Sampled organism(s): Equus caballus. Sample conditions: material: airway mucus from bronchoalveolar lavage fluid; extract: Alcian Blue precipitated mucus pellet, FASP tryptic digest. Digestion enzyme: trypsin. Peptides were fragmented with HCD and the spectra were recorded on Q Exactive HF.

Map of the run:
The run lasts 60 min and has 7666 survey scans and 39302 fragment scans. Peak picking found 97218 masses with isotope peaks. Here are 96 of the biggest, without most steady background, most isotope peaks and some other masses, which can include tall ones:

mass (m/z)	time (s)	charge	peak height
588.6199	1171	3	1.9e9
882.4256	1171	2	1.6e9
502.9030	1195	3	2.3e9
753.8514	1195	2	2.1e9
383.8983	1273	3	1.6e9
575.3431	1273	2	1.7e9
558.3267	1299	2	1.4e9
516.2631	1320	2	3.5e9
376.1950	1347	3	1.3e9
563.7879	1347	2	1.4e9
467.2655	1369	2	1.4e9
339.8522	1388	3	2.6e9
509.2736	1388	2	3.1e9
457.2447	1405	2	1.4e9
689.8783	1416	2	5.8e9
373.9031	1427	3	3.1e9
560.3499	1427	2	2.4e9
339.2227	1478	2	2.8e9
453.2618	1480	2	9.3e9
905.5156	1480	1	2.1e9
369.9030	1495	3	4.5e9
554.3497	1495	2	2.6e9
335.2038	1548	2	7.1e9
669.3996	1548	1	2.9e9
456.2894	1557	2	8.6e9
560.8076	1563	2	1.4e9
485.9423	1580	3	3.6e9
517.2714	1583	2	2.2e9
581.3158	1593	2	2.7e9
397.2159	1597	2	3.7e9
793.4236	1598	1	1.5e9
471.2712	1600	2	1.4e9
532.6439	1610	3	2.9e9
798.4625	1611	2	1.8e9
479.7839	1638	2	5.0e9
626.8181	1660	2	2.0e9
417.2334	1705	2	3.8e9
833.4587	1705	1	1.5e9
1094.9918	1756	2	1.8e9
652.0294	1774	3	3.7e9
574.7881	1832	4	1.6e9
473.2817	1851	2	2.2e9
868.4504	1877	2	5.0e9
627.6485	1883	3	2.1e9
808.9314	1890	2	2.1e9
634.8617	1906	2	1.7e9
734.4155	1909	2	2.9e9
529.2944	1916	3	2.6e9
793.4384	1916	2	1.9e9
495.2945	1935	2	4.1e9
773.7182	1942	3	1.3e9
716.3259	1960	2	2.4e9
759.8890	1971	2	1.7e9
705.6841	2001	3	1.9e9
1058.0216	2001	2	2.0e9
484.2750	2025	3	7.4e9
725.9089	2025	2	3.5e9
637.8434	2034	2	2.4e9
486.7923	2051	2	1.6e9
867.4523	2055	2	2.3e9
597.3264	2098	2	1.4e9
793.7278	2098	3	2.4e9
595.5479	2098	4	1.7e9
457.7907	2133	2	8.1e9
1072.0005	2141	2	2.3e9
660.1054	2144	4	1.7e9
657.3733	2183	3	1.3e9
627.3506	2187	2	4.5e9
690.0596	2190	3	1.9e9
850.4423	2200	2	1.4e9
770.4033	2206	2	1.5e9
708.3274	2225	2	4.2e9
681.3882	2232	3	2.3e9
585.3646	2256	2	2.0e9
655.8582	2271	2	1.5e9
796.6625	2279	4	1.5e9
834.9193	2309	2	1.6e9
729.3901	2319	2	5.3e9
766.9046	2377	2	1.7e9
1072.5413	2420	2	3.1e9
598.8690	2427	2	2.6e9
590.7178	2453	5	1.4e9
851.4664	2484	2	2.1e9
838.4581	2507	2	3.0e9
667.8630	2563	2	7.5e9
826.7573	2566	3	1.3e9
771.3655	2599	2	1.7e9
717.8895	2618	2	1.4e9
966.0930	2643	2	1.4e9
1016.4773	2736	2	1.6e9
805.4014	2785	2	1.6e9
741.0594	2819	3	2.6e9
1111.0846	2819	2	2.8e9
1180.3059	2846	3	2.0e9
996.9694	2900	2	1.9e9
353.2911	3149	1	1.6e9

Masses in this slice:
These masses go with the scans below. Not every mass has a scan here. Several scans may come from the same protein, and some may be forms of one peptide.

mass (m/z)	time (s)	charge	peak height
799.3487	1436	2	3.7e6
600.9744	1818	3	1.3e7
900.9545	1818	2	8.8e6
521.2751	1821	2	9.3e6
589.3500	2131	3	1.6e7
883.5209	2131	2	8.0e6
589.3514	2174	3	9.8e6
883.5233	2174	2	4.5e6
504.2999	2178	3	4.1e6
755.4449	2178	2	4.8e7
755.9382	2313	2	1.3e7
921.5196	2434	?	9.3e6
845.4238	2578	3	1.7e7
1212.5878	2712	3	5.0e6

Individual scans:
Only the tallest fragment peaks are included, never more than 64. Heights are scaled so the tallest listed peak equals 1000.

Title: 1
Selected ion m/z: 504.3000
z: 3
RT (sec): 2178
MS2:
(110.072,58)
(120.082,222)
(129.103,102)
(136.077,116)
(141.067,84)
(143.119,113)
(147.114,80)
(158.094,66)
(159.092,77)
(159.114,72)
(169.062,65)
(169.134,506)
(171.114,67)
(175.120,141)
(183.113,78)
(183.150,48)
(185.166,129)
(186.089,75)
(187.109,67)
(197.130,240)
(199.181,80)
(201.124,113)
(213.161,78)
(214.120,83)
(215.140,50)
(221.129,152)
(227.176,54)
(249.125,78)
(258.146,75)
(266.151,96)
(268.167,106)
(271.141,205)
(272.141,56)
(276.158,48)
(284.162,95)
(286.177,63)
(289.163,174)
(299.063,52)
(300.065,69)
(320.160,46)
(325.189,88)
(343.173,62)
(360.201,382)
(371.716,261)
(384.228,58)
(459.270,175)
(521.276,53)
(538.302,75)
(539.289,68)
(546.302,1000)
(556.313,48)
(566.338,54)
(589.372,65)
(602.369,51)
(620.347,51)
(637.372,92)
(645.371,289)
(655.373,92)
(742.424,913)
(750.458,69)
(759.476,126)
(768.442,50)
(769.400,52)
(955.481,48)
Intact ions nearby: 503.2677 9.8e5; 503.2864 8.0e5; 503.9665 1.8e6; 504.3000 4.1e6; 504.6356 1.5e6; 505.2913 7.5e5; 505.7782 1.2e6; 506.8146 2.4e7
Candidates: {"VNGVLTALPVSVAGGR picked at isotope +1": "secure"}
Peak identities: VA-CO internal at 143.119 | y1-NH3 at 158.094 | VS-CO internal at 159.114 | PV-CO internal at 169.134 | VA internal at 171.114 | y1 at 175.120 | VL-CO internal at 185.166 | AGG internal at 186.089 | VS internal at 187.109 | PV internal at 197.130 | VL internal at 213.161 | b2 at 214.120 | LT internal at 215.140 | SVA internal at 258.146 | PVS-H2O internal at 266.151 | LTA-H2O internal at 268.167 | b3 at 271.141 | PVS internal at 284.162 | LTA internal at 286.177 | y3 at 289.163 | y4-NH3 at 343.173 | y4 at 360.201 | y8++ at 371.716 | NGVL internal at 384.228 | y5 at 459.270 | y6 at 546.302 | b7-H2O at 637.372 | y7 at 645.371 | y8 at 742.424 | b8-H2O at 750.458

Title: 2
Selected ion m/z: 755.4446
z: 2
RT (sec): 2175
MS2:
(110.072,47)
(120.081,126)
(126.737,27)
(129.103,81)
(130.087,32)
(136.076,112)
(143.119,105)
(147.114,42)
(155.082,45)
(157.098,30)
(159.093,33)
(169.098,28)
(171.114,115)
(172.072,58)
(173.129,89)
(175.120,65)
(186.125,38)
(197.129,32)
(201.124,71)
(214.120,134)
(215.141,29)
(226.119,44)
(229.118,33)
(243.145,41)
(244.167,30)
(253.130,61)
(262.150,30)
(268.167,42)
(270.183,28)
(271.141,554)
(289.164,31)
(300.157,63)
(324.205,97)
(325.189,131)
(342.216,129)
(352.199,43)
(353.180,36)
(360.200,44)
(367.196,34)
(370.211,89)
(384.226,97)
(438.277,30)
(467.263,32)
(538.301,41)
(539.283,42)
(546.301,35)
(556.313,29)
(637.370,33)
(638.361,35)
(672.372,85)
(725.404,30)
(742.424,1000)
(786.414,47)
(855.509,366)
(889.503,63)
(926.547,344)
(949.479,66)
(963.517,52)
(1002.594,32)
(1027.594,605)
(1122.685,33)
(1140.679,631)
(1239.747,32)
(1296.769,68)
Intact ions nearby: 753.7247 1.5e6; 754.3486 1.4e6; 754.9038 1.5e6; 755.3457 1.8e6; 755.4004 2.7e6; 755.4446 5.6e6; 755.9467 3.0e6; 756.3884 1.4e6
Candidates: {"VNGVLTALPVSVAGGR": "secure"}
Peak identities: GV-CO internal at 129.103 | VA-CO internal at 143.119 | GV internal at 157.098 | VA internal at 171.114 | NG internal at 172.072 | y1 at 175.120 | a2 at 186.125 | PV internal at 197.129 | b2 at 214.120 | LT internal at 215.141 | a3 at 243.145 | b3-H2O at 253.130 | GVL internal at 270.183 | b3 at 271.141 | y3 at 289.164 | a4 at 342.216 | b4-H2O at 352.199 | b4-NH3 at 353.180 | y4 at 360.200 | b4 at 370.211 | NGVL internal at 384.226 | y6 at 546.301 | b7-H2O at 637.370 | y8-NH3 at 725.404 | y8 at 742.424 | y9 at 855.509 | y10 at 926.547 | y11 at 1027.594 | y12 at 1140.679 | y13 at 1239.747 | y14 at 1296.769

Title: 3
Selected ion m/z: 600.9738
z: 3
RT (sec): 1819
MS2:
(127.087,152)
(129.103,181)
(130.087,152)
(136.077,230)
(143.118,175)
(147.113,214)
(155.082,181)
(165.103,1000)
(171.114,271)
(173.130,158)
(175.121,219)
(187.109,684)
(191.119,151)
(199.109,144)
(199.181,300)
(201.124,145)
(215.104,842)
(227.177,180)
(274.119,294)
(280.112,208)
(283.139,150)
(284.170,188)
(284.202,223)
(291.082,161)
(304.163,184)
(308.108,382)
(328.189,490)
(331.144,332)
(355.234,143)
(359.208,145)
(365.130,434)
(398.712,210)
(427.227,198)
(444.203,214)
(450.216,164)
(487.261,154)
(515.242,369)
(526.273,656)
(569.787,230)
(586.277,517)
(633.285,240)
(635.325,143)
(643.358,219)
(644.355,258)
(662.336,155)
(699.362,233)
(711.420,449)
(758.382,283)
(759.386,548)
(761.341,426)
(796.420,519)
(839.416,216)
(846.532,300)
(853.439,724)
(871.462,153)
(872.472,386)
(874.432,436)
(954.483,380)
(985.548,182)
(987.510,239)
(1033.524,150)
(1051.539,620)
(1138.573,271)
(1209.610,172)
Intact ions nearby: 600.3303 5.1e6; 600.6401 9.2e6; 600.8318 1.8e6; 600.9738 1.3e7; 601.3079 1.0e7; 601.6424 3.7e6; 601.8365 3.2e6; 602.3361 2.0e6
Candidates: {"FC[+57.0215]GLLASPTGPLAAC[+57.0215]HK picked at isotope +1": "secure"}
Peak identities: y1-H2O at 129.103 | y1-NH3 at 130.087 | y1 at 147.113 | a2 at 280.112 | y2 at 284.170 | b2 at 308.108 | C[+57.0215]GL internal at 331.144 | GLLA internal at 355.234 | b3 at 365.130 | y7++ at 398.712 | y8++ at 427.227 | y3 at 444.203 | y4 at 515.242 | y10++ at 526.273 | y11++ at 569.787 | y5 at 586.277 | b6 at 662.336 | y6 at 699.362 | y7 at 796.420 | y8 at 853.439 | y9 at 954.483 | y10-H2O at 1033.524 | y10 at 1051.539 | y11 at 1138.573 | y12 at 1209.610

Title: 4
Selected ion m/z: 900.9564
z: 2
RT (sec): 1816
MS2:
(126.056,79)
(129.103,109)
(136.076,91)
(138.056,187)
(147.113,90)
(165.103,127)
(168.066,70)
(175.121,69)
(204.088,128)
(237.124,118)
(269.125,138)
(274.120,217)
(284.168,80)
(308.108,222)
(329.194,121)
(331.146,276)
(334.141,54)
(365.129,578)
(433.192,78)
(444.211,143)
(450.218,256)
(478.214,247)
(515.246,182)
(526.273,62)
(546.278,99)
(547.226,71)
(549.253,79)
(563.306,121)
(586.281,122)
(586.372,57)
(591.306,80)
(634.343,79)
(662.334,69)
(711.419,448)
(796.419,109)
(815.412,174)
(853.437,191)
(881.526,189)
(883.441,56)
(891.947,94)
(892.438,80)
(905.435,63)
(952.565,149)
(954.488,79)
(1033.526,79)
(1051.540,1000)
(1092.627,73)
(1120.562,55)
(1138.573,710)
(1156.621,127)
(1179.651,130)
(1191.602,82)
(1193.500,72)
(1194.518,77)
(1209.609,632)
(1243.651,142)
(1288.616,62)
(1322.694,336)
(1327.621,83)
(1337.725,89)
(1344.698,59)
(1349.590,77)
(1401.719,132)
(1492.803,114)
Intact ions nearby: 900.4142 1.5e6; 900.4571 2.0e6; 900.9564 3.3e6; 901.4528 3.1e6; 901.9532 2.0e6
Candidates: {"FC[+57.0215]GLLASPTGPLAAC[+57.0215]HK picked at isotope +1": "secure"}
Peak identities: y1-H2O at 129.103 | y1 at 147.113 | b2 at 308.108 | C[+57.0215]GL internal at 331.146 | b3 at 365.129 | a4 at 450.218 | b4 at 478.214 | y4 at 515.246 | y10++ at 526.273 | y5 at 586.281 | a6 at 634.343 | b6 at 662.334 | y7 at 796.419 | y8 at 853.437 | p-NH3++ at 891.947 | y9 at 954.488 | y10-H2O at 1033.526 | y10 at 1051.540 | y11-H2O at 1120.562 | y11 at 1138.573 | y12-H2O at 1191.602 | y12 at 1209.609 | y13 at 1322.694 | y15 at 1492.803

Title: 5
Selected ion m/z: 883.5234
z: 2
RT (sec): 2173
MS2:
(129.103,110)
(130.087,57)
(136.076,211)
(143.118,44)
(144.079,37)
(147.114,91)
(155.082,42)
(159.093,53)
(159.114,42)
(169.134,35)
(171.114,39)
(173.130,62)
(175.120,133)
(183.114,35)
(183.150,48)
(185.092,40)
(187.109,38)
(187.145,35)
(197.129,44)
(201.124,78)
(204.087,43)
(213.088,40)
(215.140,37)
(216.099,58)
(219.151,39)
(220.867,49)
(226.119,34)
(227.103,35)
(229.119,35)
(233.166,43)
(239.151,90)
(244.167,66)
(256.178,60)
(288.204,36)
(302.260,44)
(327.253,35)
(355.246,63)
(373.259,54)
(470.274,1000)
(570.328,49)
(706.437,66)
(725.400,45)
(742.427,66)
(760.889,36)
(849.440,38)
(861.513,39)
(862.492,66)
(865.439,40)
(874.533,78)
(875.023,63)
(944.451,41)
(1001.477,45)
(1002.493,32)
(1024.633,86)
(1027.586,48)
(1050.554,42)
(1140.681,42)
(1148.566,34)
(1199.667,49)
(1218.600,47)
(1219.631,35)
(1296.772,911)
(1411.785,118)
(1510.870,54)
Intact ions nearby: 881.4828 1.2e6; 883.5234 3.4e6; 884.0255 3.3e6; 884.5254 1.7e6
Relative to scan 2, the neutral mass is about 256.16 Da heavier. The peaks in common include that scan's y1, y8, y11, y12 and y14. Shifted by that mass: scan 2's b2 to 470.274 (b4 here).
Candidates: {"VRVN[+0.9840]GVLTALPVSVAGGR": "probable"}
Peak identities: VA-CO internal at 143.118 | VS-CO internal at 159.114 | PV-CO internal at 169.134 | VA internal at 171.114 | y1 at 175.120 | VS internal at 187.109 | LT-CO internal at 187.145 | PV internal at 197.129 | LT internal at 215.140 | b2-NH3 at 239.151 | b2 at 256.178 | a3 at 327.253 | b3 at 355.246 | b4 at 470.274 | y8-NH3 at 725.400 | y8 at 742.427 | p-NH3++ at 875.023 | b10 at 1024.633 | y11 at 1027.586 | y12 at 1140.681 | y14 at 1296.772 | y15 at 1411.785 | y16 at 1510.870

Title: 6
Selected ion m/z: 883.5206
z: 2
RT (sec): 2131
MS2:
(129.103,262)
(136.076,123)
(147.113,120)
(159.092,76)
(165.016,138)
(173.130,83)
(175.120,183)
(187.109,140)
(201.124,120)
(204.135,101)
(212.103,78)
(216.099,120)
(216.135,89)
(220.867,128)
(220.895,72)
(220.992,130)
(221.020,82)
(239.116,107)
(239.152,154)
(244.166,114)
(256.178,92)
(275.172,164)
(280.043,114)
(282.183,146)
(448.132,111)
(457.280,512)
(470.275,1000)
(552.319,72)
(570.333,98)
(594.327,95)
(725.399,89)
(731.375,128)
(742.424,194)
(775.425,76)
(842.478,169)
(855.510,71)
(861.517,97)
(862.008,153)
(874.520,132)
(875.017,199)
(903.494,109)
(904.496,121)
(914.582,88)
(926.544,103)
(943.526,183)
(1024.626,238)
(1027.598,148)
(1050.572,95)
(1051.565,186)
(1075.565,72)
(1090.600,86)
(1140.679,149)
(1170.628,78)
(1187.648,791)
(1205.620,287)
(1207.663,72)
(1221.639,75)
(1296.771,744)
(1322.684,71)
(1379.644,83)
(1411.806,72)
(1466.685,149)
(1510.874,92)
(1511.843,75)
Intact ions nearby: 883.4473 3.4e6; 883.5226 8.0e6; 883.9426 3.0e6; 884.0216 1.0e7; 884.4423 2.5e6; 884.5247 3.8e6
Same precursor as scan 5. Recurring here: that scan's b10, y1, y8, y11, y12, y14, y15 and y16.
Candidates: {"VRVN[+0.9840]GVLTALPVSVAGGR": "secure"}
Peak identities: y1 at 175.120 | b2-NH3 at 239.152 | b2 at 256.178 | ALP internal at 282.183 | b4 at 470.275 | y8-NH3 at 725.399 | y8 at 742.424 | y9 at 855.510 | p-H2O++ at 874.520 | p-NH3++ at 875.017 | y10 at 926.544 | b10 at 1024.626 | y11 at 1027.598 | y12 at 1140.679 | y14 at 1296.771 | y15 at 1411.806 | y16 at 1510.874

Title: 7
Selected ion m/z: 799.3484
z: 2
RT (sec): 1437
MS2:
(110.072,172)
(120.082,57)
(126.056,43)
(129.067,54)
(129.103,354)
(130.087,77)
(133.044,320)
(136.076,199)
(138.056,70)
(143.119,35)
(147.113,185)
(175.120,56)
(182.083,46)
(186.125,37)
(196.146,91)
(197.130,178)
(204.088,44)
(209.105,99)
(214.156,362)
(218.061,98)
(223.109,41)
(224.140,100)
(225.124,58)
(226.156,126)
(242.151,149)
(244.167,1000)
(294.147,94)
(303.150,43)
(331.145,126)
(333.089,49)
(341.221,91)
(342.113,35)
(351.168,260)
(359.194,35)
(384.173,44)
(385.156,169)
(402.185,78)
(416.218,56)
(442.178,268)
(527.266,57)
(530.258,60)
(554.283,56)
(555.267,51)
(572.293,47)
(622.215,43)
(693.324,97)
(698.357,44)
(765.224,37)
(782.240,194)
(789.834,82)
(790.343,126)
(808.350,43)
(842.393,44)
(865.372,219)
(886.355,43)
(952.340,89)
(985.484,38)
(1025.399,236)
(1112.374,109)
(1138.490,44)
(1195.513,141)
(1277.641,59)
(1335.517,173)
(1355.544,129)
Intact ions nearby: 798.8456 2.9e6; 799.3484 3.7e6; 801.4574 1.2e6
Candidates: {"QLC[+57.0215]GLC[+57.0215]GDYNGDPK picked at isotope +1": "secure"}
Peak identities: y1-H2O at 129.103 | y1-NH3 at 130.087 | imm C(cam) at 133.044 | imm Y at 136.076 | y1 at 147.113 | a2 at 214.156 | C[+57.0215]G internal at 218.061 | b2-H2O at 224.140 | b2-NH3 at 225.124 | y2-H2O at 226.156 | b2 at 242.151 | y2 at 244.167 | LC[+57.0215]G internal at 331.145 | C[+57.0215]GD internal at 333.089 | y3 at 359.194 | b3-H2O at 384.173 | b3-NH3 at 385.156 | b3 at 402.185 | y4 at 416.218 | b4-NH3 at 442.178 | y5 at 530.258 | b5-H2O at 554.283 | b5-NH3 at 555.267 | b5 at 572.293 | y6 at 693.324 | p-H2O++ at 789.834 | p-H2O++ isotope at 790.343 | y7 at 808.350 | y8 at 865.372 | b8-H2O at 886.355 | y9 at 1025.399 | y10 at 1138.490 | y11 at 1195.513 | b12-H2O at 1335.517 | y12 at 1355.544

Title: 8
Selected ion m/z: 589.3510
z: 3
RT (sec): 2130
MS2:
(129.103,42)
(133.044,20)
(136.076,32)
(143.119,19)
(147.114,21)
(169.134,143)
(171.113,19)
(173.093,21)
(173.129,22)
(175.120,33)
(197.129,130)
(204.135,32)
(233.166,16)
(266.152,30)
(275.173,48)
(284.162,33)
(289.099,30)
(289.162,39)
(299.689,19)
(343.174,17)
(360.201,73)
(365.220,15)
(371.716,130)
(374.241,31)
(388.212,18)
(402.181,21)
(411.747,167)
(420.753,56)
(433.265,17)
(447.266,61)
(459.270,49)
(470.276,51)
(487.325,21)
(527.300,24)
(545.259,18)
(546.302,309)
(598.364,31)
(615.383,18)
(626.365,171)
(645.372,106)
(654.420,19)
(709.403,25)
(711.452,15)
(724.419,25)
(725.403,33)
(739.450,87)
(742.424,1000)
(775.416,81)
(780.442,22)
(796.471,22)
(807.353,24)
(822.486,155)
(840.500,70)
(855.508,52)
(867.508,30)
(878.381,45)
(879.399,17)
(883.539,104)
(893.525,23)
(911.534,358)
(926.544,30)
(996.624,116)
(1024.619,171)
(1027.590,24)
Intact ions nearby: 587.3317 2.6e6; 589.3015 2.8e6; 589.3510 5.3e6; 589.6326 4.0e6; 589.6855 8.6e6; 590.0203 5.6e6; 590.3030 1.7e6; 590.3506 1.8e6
Same neutral mass as scan 5, at another charge. Shared peaks include scan 5's b4, b10, y1, y8 and y11.
Candidates: {"VRVN[+0.9840]GVLTALPVSVAGGR": "probable"}
Peak identities: VA-CO internal at 143.119 | PV-CO internal at 169.134 | VA internal at 171.113 | TA internal at 173.093 | y1 at 175.120 | PV internal at 197.129 | PVS-H2O internal at 266.152 | PVS internal at 284.162 | y3 at 289.162 | y4-NH3 at 343.174 | y4 at 360.201 | y8++ at 371.716 | b8-H2O++ at 411.747 | b8++ at 420.753 | b9-H2O++ at 447.266 | y5 at 459.270 | b4 at 470.276 | b5 at 527.300 | y6 at 546.302 | b6 at 626.365 | y7 at 645.372 | a7 at 711.452 | y8-H2O at 724.419 | y8-NH3 at 725.403 | b7 at 739.450 | y8 at 742.424 | b17++ at 796.471 | b8-H2O at 822.486 | b8 at 840.500 | y9 at 855.508 | a9 at 883.539 | b9-H2O at 893.525 | b9 at 911.534 | y10 at 926.544 | a10 at 996.624 | b10 at 1024.619 | y11 at 1027.590

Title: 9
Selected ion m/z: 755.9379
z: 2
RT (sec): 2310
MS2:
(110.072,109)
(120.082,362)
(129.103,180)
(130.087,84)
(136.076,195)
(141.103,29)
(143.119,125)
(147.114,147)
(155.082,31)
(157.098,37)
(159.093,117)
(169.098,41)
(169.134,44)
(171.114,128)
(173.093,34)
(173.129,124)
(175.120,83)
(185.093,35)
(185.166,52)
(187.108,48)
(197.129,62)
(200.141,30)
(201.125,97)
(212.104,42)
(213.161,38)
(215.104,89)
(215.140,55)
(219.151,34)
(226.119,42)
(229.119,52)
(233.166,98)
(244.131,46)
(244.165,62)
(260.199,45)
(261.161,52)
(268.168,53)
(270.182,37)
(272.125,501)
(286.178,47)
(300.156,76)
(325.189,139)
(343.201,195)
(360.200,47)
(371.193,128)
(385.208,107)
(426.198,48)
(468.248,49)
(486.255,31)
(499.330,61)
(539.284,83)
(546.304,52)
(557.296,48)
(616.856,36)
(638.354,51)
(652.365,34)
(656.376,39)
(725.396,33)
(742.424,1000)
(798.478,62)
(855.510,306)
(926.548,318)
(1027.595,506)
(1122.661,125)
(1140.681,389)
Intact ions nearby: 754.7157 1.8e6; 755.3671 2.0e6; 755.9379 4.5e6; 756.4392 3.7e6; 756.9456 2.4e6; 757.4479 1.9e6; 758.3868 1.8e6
Relative to scan 2, this peptide measures about 0.99 Da heavier. Shared peaks include that scan's y1, y4, y6, y8, y9, y10, y11 and y12. Shifted by that mass: that scan's b2 to 215.104, b3 to 272.125, b4 to 371.193.
Candidates: {"VN[+0.9840]GVLTALPVSVAGGR": "secure"}
Peak identities: GV-CO internal at 129.103 | VA-CO internal at 143.119 | TA-H2O internal at 155.082 | GV internal at 157.098 | PV-CO internal at 169.134 | VA internal at 171.114 | TA internal at 173.093 | y1 at 175.120 | VL-CO internal at 185.166 | a2 at 187.108 | PV internal at 197.129 | VL internal at 213.161 | b2 at 215.104 | LT internal at 215.140 | a3 at 244.131 | LTA-H2O internal at 268.168 | GVL internal at 270.182 | b3 at 272.125 | LTA internal at 286.178 | a4 at 343.201 | y4 at 360.200 | b4 at 371.193 | N[+0.9840]GVL internal at 385.208 | y6 at 546.304 | b7-H2O at 638.354 | y8-NH3 at 725.396 | y8 at 742.424 | y9 at 855.510 | y10 at 926.548 | y11 at 1027.595 | y12-H2O at 1122.661 | y12 at 1140.681

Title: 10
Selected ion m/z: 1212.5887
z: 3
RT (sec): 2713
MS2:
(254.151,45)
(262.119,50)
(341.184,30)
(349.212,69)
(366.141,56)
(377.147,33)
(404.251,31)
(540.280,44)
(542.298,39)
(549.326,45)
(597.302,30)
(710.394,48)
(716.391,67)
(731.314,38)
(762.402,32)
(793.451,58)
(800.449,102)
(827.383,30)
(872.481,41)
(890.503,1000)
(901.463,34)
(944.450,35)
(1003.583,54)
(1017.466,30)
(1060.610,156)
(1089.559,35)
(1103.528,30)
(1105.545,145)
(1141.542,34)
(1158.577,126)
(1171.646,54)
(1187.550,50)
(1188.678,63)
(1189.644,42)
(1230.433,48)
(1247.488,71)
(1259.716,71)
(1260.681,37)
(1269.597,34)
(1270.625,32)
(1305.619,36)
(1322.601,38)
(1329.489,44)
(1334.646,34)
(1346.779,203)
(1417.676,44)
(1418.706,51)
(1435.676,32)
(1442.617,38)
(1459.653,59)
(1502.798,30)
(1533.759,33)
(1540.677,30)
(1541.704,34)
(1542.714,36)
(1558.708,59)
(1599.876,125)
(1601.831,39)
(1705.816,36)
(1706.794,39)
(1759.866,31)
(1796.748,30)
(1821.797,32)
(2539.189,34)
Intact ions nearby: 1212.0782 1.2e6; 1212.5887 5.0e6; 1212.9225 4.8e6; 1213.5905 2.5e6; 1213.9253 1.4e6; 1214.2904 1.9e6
Candidates: {"NFDFQGTC[+57.0215]NYVLVTTDC[+57.0215]PGVSAQGLPPFTVTTK picked at isotope +1": "probable"}
Peak identities: PGV internal at 254.151 | b2 at 262.119 | PGVS internal at 341.184 | y3 at 349.212 | b3 at 377.147 | PGVSAQ internal at 540.280 | PPFTV internal at 542.298 | y5 at 549.326 | y7 at 793.451 | y16++ at 800.449 | y8-H2O at 872.481 | y8 at 890.503 | y9 at 1003.583 | y10 at 1060.610 | y11-NH3 at 1171.646 | y11 at 1188.678 | b10-NH3 at 1230.433 | b10 at 1247.488 | y12 at 1259.716 | b12-NH3 at 1442.617 | b12 at 1459.653 | y15 at 1502.798 | b13-H2O at 1540.677 | b13-NH3 at 1541.704 | b13-NH3 isotope at 1542.714 | b13 at 1558.708 | y16 at 1599.876

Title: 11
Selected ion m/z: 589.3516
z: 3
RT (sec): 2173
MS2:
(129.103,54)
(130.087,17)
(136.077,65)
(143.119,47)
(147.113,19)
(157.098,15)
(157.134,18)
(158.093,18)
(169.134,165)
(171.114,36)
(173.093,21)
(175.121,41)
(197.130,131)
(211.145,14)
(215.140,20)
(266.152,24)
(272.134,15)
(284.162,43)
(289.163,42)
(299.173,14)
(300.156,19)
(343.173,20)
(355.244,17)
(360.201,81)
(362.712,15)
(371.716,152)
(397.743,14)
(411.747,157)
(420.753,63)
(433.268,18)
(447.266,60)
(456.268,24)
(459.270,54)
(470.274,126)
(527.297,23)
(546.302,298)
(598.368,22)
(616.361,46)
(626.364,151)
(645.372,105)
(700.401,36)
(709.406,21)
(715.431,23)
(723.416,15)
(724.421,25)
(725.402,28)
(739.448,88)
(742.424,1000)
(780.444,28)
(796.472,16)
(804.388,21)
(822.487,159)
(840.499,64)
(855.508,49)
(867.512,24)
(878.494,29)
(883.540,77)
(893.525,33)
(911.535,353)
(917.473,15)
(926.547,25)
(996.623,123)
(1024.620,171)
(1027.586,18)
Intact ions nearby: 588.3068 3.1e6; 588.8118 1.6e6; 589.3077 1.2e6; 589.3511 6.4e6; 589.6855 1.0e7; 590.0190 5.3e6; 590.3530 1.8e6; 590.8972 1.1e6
Same neutral mass as scan 5, in a different charge state and at about the same time. The peaks in common include scan 5's b3, b4, b10, y1, y8 and y11.
Candidates: {"VRVN[+0.9840]GVLTALPVSVAGGR": "secure"}
Peak identities: GV-CO internal at 129.103 | VA-CO internal at 143.119 | GV internal at 157.098 | y1-NH3 at 158.093 | PV-CO internal at 169.134 | VA internal at 171.114 | TA internal at 173.093 | y1 at 175.121 | PV internal at 197.130 | LP internal at 211.145 | LT internal at 215.140 | PVS-H2O internal at 266.152 | y3-NH3 at 272.134 | PVS internal at 284.162 | y3 at 289.163 | y4-NH3 at 343.173 | b3 at 355.244 | y4 at 360.201 | y8-H2O++ at 362.712 | y8++ at 371.716 | b8-H2O++ at 411.747 | b8++ at 420.753 | b9-H2O++ at 447.266 | b9++ at 456.268 | y5 at 459.270 | b4 at 470.274 | b5 at 527.297 | y6 at 546.302 | a6 at 598.368 | b6 at 626.364 | y7 at 645.372 | y8-H2O at 724.421 | y8-NH3 at 725.402 | b7 at 739.448 | y8 at 742.424 | b17++ at 796.472 | b8-H2O at 822.487 | b8 at 840.499 | y9 at 855.508 | a9 at 883.540 | b9-H2O at 893.525 | b9 at 911.535 | y10 at 926.547 | a10 at 996.623 | b10 at 1024.620 | y11 at 1027.586

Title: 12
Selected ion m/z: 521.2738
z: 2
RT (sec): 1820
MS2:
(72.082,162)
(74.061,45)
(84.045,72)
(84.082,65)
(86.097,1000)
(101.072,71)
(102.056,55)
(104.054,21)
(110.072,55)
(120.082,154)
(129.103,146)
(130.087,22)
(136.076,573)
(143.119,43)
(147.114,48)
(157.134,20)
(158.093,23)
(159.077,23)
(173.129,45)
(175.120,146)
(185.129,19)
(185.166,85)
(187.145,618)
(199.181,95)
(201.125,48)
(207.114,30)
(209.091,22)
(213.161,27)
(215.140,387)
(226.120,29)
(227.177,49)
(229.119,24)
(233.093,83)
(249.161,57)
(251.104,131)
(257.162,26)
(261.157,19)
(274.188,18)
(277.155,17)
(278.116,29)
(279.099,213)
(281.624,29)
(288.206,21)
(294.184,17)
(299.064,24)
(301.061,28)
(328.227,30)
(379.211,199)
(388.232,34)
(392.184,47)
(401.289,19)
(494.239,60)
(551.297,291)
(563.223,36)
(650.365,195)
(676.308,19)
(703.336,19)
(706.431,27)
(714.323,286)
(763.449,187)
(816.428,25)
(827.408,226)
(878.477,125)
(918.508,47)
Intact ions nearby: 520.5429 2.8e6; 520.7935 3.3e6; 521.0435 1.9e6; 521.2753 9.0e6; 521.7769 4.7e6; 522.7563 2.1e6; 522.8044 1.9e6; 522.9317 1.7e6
Candidates: {"YDLVYNVR": "secure"}
Peak identities: imm V at 72.082 | imm L/I at 86.097 | imm Y at 136.076 | y1-NH3 at 158.093 | y1 at 175.120 | LV-CO internal at 185.166 | DL-CO internal at 201.125 | LV internal at 213.161 | DL internal at 229.119 | a2 at 251.104 | y2-NH3 at 257.162 | y2 at 274.188 | YN internal at 278.116 | b2 at 279.099 | y3 at 388.232 | b3 at 392.184 | y4 at 551.297 | y5 at 650.365 | y6 at 763.449 | y7 at 878.477

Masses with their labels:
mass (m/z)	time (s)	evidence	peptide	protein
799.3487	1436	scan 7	QLC[+57.0215]GLC[+57.0215]GDYNGDPK picked at isotope +1	FCGBP
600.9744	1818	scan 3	FC[+57.0215]GLLASPTGPLAAC[+57.0215]HK picked at isotope +1	FCGBP
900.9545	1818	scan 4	FC[+57.0215]GLLASPTGPLAAC[+57.0215]HK picked at isotope +1	FCGBP
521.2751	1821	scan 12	YDLVYNVR	FCGBP
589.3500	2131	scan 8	VRVN[+0.9840]GVLTALPVSVAGGR	FCGBP
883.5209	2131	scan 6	VRVN[+0.9840]GVLTALPVSVAGGR	FCGBP
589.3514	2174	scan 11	VRVN[+0.9840]GVLTALPVSVAGGR	FCGBP
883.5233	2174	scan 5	VRVN[+0.9840]GVLTALPVSVAGGR	FCGBP
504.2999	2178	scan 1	VNGVLTALPVSVAGGR picked at isotope +1	FCGBP
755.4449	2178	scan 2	VNGVLTALPVSVAGGR	FCGBP
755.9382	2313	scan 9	VN[+0.9840]GVLTALPVSVAGGR	FCGBP
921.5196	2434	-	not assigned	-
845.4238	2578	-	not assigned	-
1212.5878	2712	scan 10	NFDFQGTC[+57.0215]NYVLVTTDC[+57.0215]PGVSAQGLPPFTVTTK picked at isotope +1	FCGBP

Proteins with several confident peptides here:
- Scans 1, 2, 3, 4, 5, 6, 7, 8, 9, 10, 11 and 12: 6 peptides of Fc gamma binding protein (FCGBP, A0A3Q2I7S8). These scans cover residues 1071-1078, 1088-1101, 1159-1175, 1387-1419 and 1453-1470 of its 2702 residues.